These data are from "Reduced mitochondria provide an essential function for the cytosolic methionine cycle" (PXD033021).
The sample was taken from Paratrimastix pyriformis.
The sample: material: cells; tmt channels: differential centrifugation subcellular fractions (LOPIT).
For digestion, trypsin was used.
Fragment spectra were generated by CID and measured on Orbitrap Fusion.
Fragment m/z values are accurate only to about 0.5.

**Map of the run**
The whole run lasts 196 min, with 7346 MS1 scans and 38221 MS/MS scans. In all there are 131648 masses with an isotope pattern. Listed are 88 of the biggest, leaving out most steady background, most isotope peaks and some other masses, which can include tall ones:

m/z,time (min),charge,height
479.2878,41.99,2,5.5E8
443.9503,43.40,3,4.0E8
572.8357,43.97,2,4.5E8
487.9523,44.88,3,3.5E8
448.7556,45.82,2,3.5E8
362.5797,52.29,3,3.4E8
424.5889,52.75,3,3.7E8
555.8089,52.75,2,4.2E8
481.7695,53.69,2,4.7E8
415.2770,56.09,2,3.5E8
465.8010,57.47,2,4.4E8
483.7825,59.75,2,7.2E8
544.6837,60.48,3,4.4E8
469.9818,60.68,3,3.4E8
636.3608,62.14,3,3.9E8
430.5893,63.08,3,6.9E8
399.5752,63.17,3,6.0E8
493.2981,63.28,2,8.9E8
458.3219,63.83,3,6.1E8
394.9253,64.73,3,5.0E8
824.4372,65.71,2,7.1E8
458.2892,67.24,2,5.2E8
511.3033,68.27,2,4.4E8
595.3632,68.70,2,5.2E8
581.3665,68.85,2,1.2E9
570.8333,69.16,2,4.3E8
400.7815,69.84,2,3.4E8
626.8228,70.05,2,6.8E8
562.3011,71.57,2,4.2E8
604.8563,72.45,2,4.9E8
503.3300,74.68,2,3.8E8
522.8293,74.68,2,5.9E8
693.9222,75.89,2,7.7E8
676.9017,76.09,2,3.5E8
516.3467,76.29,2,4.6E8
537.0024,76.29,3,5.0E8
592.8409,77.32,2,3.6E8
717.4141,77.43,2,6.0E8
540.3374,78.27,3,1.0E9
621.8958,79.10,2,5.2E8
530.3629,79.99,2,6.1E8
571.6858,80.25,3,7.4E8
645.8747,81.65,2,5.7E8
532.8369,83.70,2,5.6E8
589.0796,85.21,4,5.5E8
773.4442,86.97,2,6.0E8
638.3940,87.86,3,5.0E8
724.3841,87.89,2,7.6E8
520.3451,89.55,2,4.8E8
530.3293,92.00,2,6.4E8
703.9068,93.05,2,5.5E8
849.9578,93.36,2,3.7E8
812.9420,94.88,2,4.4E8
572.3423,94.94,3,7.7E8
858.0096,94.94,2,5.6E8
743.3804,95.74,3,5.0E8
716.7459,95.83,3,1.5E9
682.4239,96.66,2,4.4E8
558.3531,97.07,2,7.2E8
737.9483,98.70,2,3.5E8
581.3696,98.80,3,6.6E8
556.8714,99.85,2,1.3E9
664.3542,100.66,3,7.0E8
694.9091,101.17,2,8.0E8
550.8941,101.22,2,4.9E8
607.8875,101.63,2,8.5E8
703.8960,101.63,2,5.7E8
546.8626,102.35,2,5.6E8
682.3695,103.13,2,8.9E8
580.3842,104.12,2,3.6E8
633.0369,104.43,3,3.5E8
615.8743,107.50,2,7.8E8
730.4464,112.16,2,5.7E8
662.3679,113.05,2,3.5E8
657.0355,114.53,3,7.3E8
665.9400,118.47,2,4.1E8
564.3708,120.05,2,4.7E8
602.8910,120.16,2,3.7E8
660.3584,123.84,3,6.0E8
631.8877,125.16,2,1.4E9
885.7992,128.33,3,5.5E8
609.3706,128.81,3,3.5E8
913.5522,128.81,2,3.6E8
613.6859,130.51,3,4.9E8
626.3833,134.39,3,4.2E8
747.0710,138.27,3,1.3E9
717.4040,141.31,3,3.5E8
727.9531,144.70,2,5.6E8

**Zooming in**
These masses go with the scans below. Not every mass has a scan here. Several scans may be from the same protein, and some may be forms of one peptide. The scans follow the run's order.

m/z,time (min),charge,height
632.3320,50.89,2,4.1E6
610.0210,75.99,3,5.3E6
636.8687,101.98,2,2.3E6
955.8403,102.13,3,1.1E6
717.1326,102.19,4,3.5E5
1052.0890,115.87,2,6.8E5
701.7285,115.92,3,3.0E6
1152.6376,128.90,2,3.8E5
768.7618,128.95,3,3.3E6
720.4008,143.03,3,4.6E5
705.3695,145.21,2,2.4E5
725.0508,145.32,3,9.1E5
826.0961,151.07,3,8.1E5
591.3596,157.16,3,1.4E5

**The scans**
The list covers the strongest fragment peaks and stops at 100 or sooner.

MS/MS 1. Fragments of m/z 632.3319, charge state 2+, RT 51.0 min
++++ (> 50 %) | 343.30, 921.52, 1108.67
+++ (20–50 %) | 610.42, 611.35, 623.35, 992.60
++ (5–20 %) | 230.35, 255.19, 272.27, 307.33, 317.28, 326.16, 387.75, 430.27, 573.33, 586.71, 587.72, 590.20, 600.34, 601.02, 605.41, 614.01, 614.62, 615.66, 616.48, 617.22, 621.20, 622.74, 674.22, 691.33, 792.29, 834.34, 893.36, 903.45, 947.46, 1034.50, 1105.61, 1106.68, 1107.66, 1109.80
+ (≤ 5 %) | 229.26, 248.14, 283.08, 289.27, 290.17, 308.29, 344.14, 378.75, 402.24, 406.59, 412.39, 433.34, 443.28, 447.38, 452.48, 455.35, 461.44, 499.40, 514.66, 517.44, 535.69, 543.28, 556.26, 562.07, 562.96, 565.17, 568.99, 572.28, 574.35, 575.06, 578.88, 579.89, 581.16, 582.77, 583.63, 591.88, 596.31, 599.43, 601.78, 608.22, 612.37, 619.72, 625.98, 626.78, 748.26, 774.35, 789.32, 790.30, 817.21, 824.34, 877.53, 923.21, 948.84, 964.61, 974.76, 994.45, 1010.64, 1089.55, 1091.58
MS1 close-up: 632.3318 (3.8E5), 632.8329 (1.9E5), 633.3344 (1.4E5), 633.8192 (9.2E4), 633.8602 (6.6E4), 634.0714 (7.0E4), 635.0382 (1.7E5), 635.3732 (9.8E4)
Peak labels: 272.27 is y2, 343.30 is y3, 834.34 is y7, 947.46 is y8, 317.28 is b1, 430.27 is b2, 590.20 is b3, 691.33 is b4, 792.29 is b5, 921.52 is b6, 992.60 is b7, 1089.55 is b8, 255.19 is y2-NH3, 326.16 is y3-NH3, 556.26 is y5-NH3, 572.28 is b3-H2O, 774.35 is b5-H2O, 903.45 is b6-H2O, 289.27 is a1, 402.24 is a2, 623.35 is p-H2O 2+
Peptide: (+229.16)-SLC(+57.02)TTEAPR
Certainty: near certain
From: E3 ubiquitin-protein ligase (PAPYR_3188, A0ABQ8UN07)

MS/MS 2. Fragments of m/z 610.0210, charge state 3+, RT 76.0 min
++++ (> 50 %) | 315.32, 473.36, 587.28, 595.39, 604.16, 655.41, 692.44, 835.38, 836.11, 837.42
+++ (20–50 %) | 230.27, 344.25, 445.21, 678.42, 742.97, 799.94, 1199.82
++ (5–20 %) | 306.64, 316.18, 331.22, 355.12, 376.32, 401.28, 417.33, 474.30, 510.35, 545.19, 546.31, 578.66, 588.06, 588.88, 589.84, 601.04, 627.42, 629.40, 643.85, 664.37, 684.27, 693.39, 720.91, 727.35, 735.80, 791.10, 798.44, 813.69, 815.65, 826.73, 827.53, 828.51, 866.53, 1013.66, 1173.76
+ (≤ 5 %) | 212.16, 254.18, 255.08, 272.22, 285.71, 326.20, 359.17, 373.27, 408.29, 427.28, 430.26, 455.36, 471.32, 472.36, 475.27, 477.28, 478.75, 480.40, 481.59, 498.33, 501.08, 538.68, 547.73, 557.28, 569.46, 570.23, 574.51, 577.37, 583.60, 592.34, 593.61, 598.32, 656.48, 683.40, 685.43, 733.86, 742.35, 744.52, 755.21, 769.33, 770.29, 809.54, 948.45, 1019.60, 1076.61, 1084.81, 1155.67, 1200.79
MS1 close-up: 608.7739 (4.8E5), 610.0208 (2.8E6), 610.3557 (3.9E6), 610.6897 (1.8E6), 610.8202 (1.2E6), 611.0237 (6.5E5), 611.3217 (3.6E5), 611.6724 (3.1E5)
Peak labels: 376.32 is y1, 473.36 is y2, 629.40 is y3, 315.32 is y3 2+, 744.52 is y4, 815.65 is y5, 1019.60 is y7, 510.35 is y7 2+, 1076.61 is y8, 1173.76 is y9, 587.28 is y9 2+, 643.85 is y10 2+, 692.44 is y11 2+, 742.97 is y12 2+, 344.25 is b1, 445.21 is b2, 655.41 is b4, 809.54 is b6, 866.53 is b7, 1013.66 is b8, 678.42 is b11 2+, 455.36 is y2-H2O, 427.28 is b2-H2O, 417.33 is a2, 627.42 is a4, 727.35 is b12 2+ or y4-NH3, 604.16 is p-H2O 3+, 474.30 is y2 M+1, 656.48 is b4 M+1
Peptide: (+229.16)-NTPLPGGFADRPK(+229.16)
Certainty: near certain
From: E3 ubiquitin-protein ligase (PAPYR_3188, A0ABQ8UN07)

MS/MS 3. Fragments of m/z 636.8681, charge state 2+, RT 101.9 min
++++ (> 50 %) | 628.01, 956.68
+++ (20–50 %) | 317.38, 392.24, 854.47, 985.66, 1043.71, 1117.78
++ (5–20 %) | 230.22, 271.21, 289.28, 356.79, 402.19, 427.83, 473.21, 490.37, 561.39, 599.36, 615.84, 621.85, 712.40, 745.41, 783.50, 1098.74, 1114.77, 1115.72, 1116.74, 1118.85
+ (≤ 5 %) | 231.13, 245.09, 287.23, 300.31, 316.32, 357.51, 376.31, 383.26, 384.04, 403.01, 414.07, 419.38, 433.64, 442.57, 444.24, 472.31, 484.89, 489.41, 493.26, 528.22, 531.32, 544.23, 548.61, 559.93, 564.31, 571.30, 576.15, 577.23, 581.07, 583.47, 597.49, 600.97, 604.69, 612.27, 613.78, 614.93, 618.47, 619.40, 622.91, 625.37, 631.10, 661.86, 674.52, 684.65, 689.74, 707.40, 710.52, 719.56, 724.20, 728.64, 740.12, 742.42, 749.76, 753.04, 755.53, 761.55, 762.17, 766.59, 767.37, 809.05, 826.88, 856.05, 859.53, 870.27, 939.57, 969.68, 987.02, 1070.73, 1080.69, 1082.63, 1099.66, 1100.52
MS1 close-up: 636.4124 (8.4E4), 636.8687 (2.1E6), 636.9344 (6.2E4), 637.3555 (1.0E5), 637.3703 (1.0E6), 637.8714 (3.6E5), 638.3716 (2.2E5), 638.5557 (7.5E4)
Peak labels: 419.38 is y3, 490.37 is y4, 561.39 is y5, 674.52 is y6, 745.41 is y7, 859.53 is y8, 956.68 is y9, 317.38 is b1, 528.22 is b3, 599.36 is b4, 712.40 is b5, 783.50 is b6, 854.47 is b7, 985.66 is b8, 1098.74 is b9, 271.21 is y2-NH3, 402.19 is y3-NH3, 939.57 is y9-NH3, 289.28 is a1, 1070.73 is a9, 628.01 is p-H2O 2+, 403.01 is y3-NH3 M+1, 1099.66 is b9 M+1
Peptide: (+229.16)-SPNALAAMLR
Certainty: near certain
From: E3 ubiquitin-protein ligase (PAPYR_3188, A0ABQ8UN07)

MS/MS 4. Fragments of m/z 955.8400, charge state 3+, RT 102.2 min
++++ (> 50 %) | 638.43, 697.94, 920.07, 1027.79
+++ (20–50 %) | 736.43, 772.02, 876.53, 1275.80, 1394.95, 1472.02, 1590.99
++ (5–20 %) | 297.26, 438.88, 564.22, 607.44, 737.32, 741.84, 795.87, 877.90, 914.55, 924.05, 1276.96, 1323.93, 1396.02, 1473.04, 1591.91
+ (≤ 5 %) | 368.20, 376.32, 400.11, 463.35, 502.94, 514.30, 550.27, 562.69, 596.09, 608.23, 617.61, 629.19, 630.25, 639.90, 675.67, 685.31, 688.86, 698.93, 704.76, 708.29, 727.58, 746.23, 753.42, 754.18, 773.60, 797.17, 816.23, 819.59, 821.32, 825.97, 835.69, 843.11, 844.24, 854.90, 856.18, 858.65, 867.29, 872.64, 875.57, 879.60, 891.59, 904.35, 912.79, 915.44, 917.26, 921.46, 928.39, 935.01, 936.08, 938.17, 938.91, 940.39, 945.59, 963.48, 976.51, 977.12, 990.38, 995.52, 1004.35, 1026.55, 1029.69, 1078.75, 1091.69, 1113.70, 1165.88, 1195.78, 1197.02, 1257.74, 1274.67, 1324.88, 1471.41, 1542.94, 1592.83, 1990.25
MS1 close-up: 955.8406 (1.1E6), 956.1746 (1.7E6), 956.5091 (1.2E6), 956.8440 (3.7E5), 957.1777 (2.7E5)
Peak labels: 463.35 is y2, 550.27 is y3, 607.44 is y4, 876.53 is y7, 438.88 is y7 2+, 502.94 is y8 2+, 1091.69 is y9, 1275.80 is y11, 638.43 is y11 2+, 1472.02 is y13, 736.43 is y13 2+, 1542.94 is y14, 772.02 is y14 2+, 920.07 is y17 2+, 685.31 is b3, 914.55 is b6, 1027.79 is b7, 1195.78 is b9, 1323.93 is b10, 1394.95 is b11, 697.94 is b11 2+, 1590.99 is b13, 795.87 is b13 2+, 727.58 is y13-H2O 2+, 835.69 is b14-H2O 2+, 915.44 is b6 M+1, 1276.96 is y11 M+1, 1324.88 is b10 M+1, 1396.02 is b11 M+1, 1473.04 is y13 M+1, 1591.91 is b13 M+1
Peptide: (+229.16)-EYYSAALPAQAPVPSSQPATGSSK(+229.16)
Certainty: near certain
From: E3 ubiquitin-protein ligase (PAPYR_3188, A0ABQ8UN07)

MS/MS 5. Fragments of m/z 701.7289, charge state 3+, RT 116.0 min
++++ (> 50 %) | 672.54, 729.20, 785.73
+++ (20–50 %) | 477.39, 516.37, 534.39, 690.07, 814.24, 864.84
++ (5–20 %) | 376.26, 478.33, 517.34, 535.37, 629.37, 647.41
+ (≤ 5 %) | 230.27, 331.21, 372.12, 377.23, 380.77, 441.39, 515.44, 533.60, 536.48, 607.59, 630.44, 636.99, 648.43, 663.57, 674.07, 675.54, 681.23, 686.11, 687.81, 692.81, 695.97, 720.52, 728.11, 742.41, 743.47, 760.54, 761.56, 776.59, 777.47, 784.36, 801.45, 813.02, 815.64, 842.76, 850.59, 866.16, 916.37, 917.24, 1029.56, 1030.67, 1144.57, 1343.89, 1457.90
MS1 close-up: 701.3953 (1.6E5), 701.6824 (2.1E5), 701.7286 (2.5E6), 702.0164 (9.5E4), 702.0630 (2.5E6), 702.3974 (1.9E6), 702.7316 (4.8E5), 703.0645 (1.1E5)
Peak labels: 376.26 is y1, 477.39 is y2, 534.39 is y3, 647.41 is y4, 760.54 is y5, 801.45 is b5, 916.37 is b6, 1029.56 is b7, 515.44 is b7 2+, 1144.57 is b8, 636.99 is b9 2+, 672.54 is b10 2+, 729.20 is b11 2+, 785.73 is b12 2+, 814.24 is b13 2+, 864.84 is b14 2+, 516.37 is y3-H2O, 629.37 is y4-H2O, 663.57 is b10-H2O 2+, 776.59 is b12-H2O 2+, 377.23 is y1 M+1, 478.33 is y2 M+1, 535.37 is y3 M+1, 648.43 is y4 M+1, 761.56 is y5 M+1, 917.24 is b6 M+1, 1030.67 is b7 M+1
Peptide: (+229.16)-EQNSLDIDQALIGTK(+229.16)
Certainty: near certain
From: E3 ubiquitin-protein ligase (PAPYR_3188, A0ABQ8UN07)

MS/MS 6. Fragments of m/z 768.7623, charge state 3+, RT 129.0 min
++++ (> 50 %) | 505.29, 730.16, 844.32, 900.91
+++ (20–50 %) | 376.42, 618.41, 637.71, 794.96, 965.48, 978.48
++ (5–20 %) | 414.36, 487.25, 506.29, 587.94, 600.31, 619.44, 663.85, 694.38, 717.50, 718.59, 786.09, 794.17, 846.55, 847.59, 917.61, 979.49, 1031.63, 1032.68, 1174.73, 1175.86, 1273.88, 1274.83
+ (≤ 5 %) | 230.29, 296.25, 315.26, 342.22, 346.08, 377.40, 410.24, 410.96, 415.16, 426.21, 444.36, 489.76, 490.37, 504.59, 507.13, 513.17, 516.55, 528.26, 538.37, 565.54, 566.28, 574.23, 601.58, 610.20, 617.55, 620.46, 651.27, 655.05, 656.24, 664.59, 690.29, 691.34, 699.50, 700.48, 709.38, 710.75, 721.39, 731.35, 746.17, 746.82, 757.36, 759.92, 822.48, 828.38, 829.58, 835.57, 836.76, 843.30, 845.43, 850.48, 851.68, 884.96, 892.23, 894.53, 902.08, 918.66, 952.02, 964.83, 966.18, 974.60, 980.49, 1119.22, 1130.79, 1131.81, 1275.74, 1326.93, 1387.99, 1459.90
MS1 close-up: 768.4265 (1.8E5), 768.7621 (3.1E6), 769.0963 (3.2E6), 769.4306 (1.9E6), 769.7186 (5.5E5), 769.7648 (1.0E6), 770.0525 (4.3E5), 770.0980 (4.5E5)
Peak labels: 376.42 is y1, 505.29 is y2, 618.41 is y3, 717.50 is y4, 846.55 is y5, 917.61 is y6, 1031.63 is y7, 1130.79 is y8, 663.85 is y10 2+, 490.37 is b2, 850.48 is b5, 978.48 is b6, 1174.73 is b8, 587.94 is b8 2+, 1273.88 is b9, 637.71 is b9 2+, 694.38 is b10 2+, 730.16 is b11 2+, 794.17 is b12 2+, 844.32 is b13 2+, 900.91 is b14 2+, 965.48 is b15 2+, 699.50 is y4-H2O, 829.58 is y5-NH3, 506.29 is y2 M+1, 718.59 is y4 M+1, 847.59 is y5 M+1, 918.66 is y6 M+1, 979.49 is b6 M+1, 1131.81 is y8 M+1, 1274.83 is b9 M+1
Peptide: (+229.16)-FLEAC(+57.02)QPVVNAEVLEK(+229.16)
Certainty: near certain
From: E3 ubiquitin-protein ligase (PAPYR_3188, A0ABQ8UN07)

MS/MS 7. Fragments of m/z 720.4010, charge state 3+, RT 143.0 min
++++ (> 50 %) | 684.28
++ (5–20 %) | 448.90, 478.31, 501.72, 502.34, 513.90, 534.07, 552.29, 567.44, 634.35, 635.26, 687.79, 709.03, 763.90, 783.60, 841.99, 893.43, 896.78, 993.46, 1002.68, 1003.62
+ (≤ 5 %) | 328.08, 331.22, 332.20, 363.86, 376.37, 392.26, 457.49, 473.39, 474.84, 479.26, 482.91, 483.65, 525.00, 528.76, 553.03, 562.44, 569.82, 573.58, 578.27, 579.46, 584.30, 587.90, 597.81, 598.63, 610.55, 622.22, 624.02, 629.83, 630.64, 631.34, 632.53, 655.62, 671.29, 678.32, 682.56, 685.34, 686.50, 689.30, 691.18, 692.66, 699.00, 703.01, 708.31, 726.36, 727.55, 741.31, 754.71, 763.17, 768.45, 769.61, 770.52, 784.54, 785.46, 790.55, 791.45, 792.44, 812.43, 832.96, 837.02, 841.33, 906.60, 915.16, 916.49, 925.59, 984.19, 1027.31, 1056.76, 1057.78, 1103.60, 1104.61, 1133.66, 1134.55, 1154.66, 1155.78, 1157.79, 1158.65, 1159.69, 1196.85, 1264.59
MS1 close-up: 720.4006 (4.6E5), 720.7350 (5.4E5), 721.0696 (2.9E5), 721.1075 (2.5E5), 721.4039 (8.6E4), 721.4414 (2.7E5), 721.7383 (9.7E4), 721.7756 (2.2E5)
Peak labels: 478.31 is y4, 634.35 is y6, 1002.68 is y10, 1103.60 is y11, 632.53 is y12 2+, 655.62 is b4, 783.60 is b6, 896.78 is b7, 448.90 is b7 2+, 1056.76 is b8, 1157.79 is b9, 579.46 is b9 2+, 915.16 is b16 2+, 567.44 is b3-NH3, 479.26 is y4 M+1, 784.54 is b6 M+1, 1003.62 is y10 M+1, 1158.65 is b9 M+1
Peptide: (+229.16)-ILQAAGLC(+57.02)TPDGVGVFGVR
Certainty: near certain
From: Rubisco LSMT substrate-binding domain-containing protein (PAPYR_4681, A0ABQ8UNT8)

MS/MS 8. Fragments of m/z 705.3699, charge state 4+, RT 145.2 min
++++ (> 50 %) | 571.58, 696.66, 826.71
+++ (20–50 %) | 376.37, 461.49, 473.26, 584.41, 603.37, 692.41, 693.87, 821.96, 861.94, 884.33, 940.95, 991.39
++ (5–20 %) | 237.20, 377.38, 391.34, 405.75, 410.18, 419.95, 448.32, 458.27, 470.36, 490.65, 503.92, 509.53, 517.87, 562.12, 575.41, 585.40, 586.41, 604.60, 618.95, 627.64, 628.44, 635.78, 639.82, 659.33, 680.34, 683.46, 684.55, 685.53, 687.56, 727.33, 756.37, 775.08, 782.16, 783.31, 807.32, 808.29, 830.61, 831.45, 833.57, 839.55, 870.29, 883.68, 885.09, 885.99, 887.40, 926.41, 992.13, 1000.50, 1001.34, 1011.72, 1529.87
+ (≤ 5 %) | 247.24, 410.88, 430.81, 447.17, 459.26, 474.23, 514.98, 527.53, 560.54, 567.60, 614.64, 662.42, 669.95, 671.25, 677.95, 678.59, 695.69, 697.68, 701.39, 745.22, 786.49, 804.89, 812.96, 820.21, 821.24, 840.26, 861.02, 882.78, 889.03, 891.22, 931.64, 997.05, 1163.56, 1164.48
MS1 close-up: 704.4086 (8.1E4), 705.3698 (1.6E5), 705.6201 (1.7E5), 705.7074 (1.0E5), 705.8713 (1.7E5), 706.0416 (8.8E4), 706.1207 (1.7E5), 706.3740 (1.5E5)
Peak labels: 571.58 is y9 2+, 473.26 is y11 3+, 826.71 is y13 2+, 884.33 is y14 2+, 940.95 is y15 2+, 991.39 is y16 2+, 458.27 is b2, 586.41 is b3, 419.95 is b5 2+, 470.36 is b6 2+, 584.41 is b8 2+, 839.55 is b12 2+, 683.46 is b4-H2O, 692.41 is b10-H2O 2+, 830.61 is b12-H2O 2+, 887.40 is b13-NH3 2+ or b13-H2O 2+
Peptide: (+229.16)-VEQDHTLDSFFEIPAVRPFWR
Certainty: near certain
From: E3 ubiquitin-protein ligase (PAPYR_3188, A0ABQ8UN07)

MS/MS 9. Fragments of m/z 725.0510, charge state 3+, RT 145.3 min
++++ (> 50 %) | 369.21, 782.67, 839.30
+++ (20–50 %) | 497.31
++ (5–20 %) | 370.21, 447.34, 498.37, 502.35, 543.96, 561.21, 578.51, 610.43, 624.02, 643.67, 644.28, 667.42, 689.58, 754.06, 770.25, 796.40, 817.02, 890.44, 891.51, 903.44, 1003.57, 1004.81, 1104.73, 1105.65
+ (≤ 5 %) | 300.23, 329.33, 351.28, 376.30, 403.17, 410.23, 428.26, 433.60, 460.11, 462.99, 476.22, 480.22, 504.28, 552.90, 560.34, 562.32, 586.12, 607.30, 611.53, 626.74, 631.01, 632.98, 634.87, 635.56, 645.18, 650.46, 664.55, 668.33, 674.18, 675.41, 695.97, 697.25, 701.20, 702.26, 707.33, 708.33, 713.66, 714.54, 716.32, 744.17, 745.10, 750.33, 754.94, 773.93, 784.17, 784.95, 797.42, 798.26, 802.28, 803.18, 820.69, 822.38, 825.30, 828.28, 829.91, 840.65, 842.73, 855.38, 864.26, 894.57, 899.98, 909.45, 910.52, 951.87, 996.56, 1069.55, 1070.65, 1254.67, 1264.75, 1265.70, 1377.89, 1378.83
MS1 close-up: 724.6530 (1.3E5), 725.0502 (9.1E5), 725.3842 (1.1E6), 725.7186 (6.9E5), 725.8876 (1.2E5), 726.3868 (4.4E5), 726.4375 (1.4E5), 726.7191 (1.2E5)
Peak labels: 369.21 is y3, 497.31 is y4, 610.43 is y5, 667.42 is y6, 796.40 is y7, 909.45 is y8, 1069.55 is y9, 329.33 is b1, 607.30 is b3, 890.44 is b6, 1003.57 is b7, 502.35 is b7 2+, 1104.73 is b8, 552.90 is b8 2+, 1264.75 is b9, 632.98 is b9 2+, 689.58 is b10 2+, 754.06 is b11 2+, 782.67 is b12 2+, 839.30 is b13 2+, 903.44 is b14 2+, 351.28 is y3-H2O, 1265.70 is y11-H2O, 624.02 is b9-H2O 2+, 370.21 is y3 M+1, 498.37 is y4 M+1, 611.53 is y5 M+1, 668.33 is y6 M+1, 797.42 is y7 M+1, 1105.65 is b8 M+1
Peptide: (+229.16)-VFMDPALTC(+57.02)IEGLQPPR
Certainty: near certain
From: E3 ubiquitin-protein ligase (PAPYR_3188, A0ABQ8UN07)

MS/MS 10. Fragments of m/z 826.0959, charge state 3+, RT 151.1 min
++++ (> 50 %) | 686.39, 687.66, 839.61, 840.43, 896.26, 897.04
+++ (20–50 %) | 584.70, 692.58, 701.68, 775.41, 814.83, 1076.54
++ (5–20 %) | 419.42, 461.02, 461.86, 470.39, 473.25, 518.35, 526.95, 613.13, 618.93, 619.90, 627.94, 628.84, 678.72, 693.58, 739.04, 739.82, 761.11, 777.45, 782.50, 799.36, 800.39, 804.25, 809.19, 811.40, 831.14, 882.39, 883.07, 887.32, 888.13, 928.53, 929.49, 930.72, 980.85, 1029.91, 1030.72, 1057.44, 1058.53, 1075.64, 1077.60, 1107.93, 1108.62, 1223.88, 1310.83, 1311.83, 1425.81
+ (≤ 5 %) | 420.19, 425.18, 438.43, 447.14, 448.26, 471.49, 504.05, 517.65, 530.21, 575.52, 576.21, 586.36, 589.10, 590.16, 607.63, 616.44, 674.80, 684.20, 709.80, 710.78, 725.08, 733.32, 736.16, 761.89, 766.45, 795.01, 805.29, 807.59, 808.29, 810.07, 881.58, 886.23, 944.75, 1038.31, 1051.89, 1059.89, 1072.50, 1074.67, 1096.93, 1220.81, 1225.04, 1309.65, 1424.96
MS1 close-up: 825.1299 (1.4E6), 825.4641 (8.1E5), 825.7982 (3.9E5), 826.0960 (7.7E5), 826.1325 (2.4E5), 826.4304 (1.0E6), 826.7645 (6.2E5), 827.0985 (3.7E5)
Against scan 8, the neutral mass is about 342.18 Da lighter. Recurring here: scan 8's b3, b6 2+, b8 2+ and b12 2+.
Peak labels: 419.42 is y3, 518.35 is y4, 686.39 is y6, 799.36 is y7, 928.53 is y8, 1075.64 is y9, 1309.65 is y11, 1074.67 is y18 2+, 586.36 is b3, 470.39 is b6 2+, 584.70 is b8 2+, 627.94 is b9 2+, 701.68 is b10 2+, 839.61 is b12 2+, 896.26 is b13 2+, 1029.91 is b16 2+, 739.04 is b17 3+, 618.93 is b9-H2O 2+, 692.58 is b10-H2O 2+
Peptide: (+229.16)-VEQDHTLDSFFEIPAVRPF
Certainty: near certain
From: E3 ubiquitin-protein ligase (PAPYR_3188, A0ABQ8UN07)

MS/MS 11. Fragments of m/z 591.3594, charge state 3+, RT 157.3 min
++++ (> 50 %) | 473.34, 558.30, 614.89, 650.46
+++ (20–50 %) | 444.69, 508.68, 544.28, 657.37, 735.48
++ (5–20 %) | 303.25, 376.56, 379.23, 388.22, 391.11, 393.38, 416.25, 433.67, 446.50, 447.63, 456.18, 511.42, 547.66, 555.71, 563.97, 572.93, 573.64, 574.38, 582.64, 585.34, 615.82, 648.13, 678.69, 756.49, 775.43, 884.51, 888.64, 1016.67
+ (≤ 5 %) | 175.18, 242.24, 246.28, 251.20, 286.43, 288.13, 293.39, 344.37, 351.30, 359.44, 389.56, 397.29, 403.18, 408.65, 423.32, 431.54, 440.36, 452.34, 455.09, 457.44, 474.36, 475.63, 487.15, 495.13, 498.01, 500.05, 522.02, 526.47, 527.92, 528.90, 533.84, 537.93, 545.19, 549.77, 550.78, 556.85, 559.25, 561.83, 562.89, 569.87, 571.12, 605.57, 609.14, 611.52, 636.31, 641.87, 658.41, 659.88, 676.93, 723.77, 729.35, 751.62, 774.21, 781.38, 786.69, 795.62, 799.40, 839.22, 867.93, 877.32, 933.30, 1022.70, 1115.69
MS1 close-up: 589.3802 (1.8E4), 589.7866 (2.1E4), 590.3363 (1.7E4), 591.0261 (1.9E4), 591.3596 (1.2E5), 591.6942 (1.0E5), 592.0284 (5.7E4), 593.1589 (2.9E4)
Peak labels: 175.18 is y1, 303.25 is y2, 416.25 is y3, 473.34 is y4, 544.28 is y5, 657.37 is y6, 756.49 is y7, 379.23 is y7 2+, 884.51 is y8, 440.36 is b2, 511.42 is b3, 775.43 is b5, 888.64 is b6, 444.69 is b6 2+, 1016.67 is b7, 508.68 is b7 2+, 1115.69 is b8, 558.30 is b8 2+, 614.89 is b9 2+, 650.46 is b10 2+, 678.69 is b11 2+, 735.48 is b12 2+, 474.36 is y4 M+1, 545.19 is y5 M+1, 658.41 is y6 M+1
Peptide: (+229.16)-PIATYLQVLAGIQR
Certainty: near certain
From: E3 ubiquitin-protein ligase (PAPYR_3188, A0ABQ8UN07)

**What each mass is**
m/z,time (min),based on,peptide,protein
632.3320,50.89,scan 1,(+229.16)-SLC(+57.02)TTEAPR,E3 ubiquitin-protein ligase (A0ABQ8UN07)
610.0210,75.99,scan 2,(+229.16)-NTPLPGGFADRPK(+229.16),E3 ubiquitin-protein ligase (A0ABQ8UN07)
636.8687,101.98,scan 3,(+229.16)-SPNALAAMLR,E3 ubiquitin-protein ligase (A0ABQ8UN07)
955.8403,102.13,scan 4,(+229.16)-EYYSAALPAQAPVPSSQPATGSSK(+229.16),E3 ubiquitin-protein ligase (A0ABQ8UN07)
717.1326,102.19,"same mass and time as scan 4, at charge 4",(+229.16)-EYYSAALPAQAPVPSSQPATGSSK(+229.16),E3 ubiquitin-protein ligase (A0ABQ8UN07)
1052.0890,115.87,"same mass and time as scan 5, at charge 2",(+229.16)-EQNSLDIDQALIGTK(+229.16),E3 ubiquitin-protein ligase (A0ABQ8UN07)
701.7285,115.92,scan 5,(+229.16)-EQNSLDIDQALIGTK(+229.16),E3 ubiquitin-protein ligase (A0ABQ8UN07)
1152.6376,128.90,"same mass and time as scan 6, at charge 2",(+229.16)-FLEAC(+57.02)QPVVNAEVLEK(+229.16),E3 ubiquitin-protein ligase (A0ABQ8UN07)
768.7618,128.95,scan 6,(+229.16)-FLEAC(+57.02)QPVVNAEVLEK(+229.16),E3 ubiquitin-protein ligase (A0ABQ8UN07)
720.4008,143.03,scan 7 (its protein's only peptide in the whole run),(+229.16)-ILQAAGLC(+57.02)TPDGVGVFGVR,Rubisco LSMT substrate-binding domain-containing protein (A0ABQ8UNT8) (rests on one peptide)
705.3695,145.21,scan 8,(+229.16)-VEQDHTLDSFFEIPAVRPFWR,E3 ubiquitin-protein ligase (A0ABQ8UN07)
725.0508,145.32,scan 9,(+229.16)-VFMDPALTC(+57.02)IEGLQPPR,E3 ubiquitin-protein ligase (A0ABQ8UN07)
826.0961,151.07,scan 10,(+229.16)-VEQDHTLDSFFEIPAVRPF,E3 ubiquitin-protein ligase (A0ABQ8UN07)
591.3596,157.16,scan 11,(+229.16)-PIATYLQVLAGIQR,E3 ubiquitin-protein ligase (A0ABQ8UN07)

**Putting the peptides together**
- Scans 1, 2, 3, 4, 5, 6, 8, 9, 10 and 11: 10 peptides of E3 ubiquitin-protein ligase (PAPYR_3188, A0ABQ8UN07). These scans cover residues 2864-2887, 3082-3102, 3104-3135, 3257-3272, 3623-3631, 3792-3801, 4214-4227 and 4805-4817 of its 4819 residues.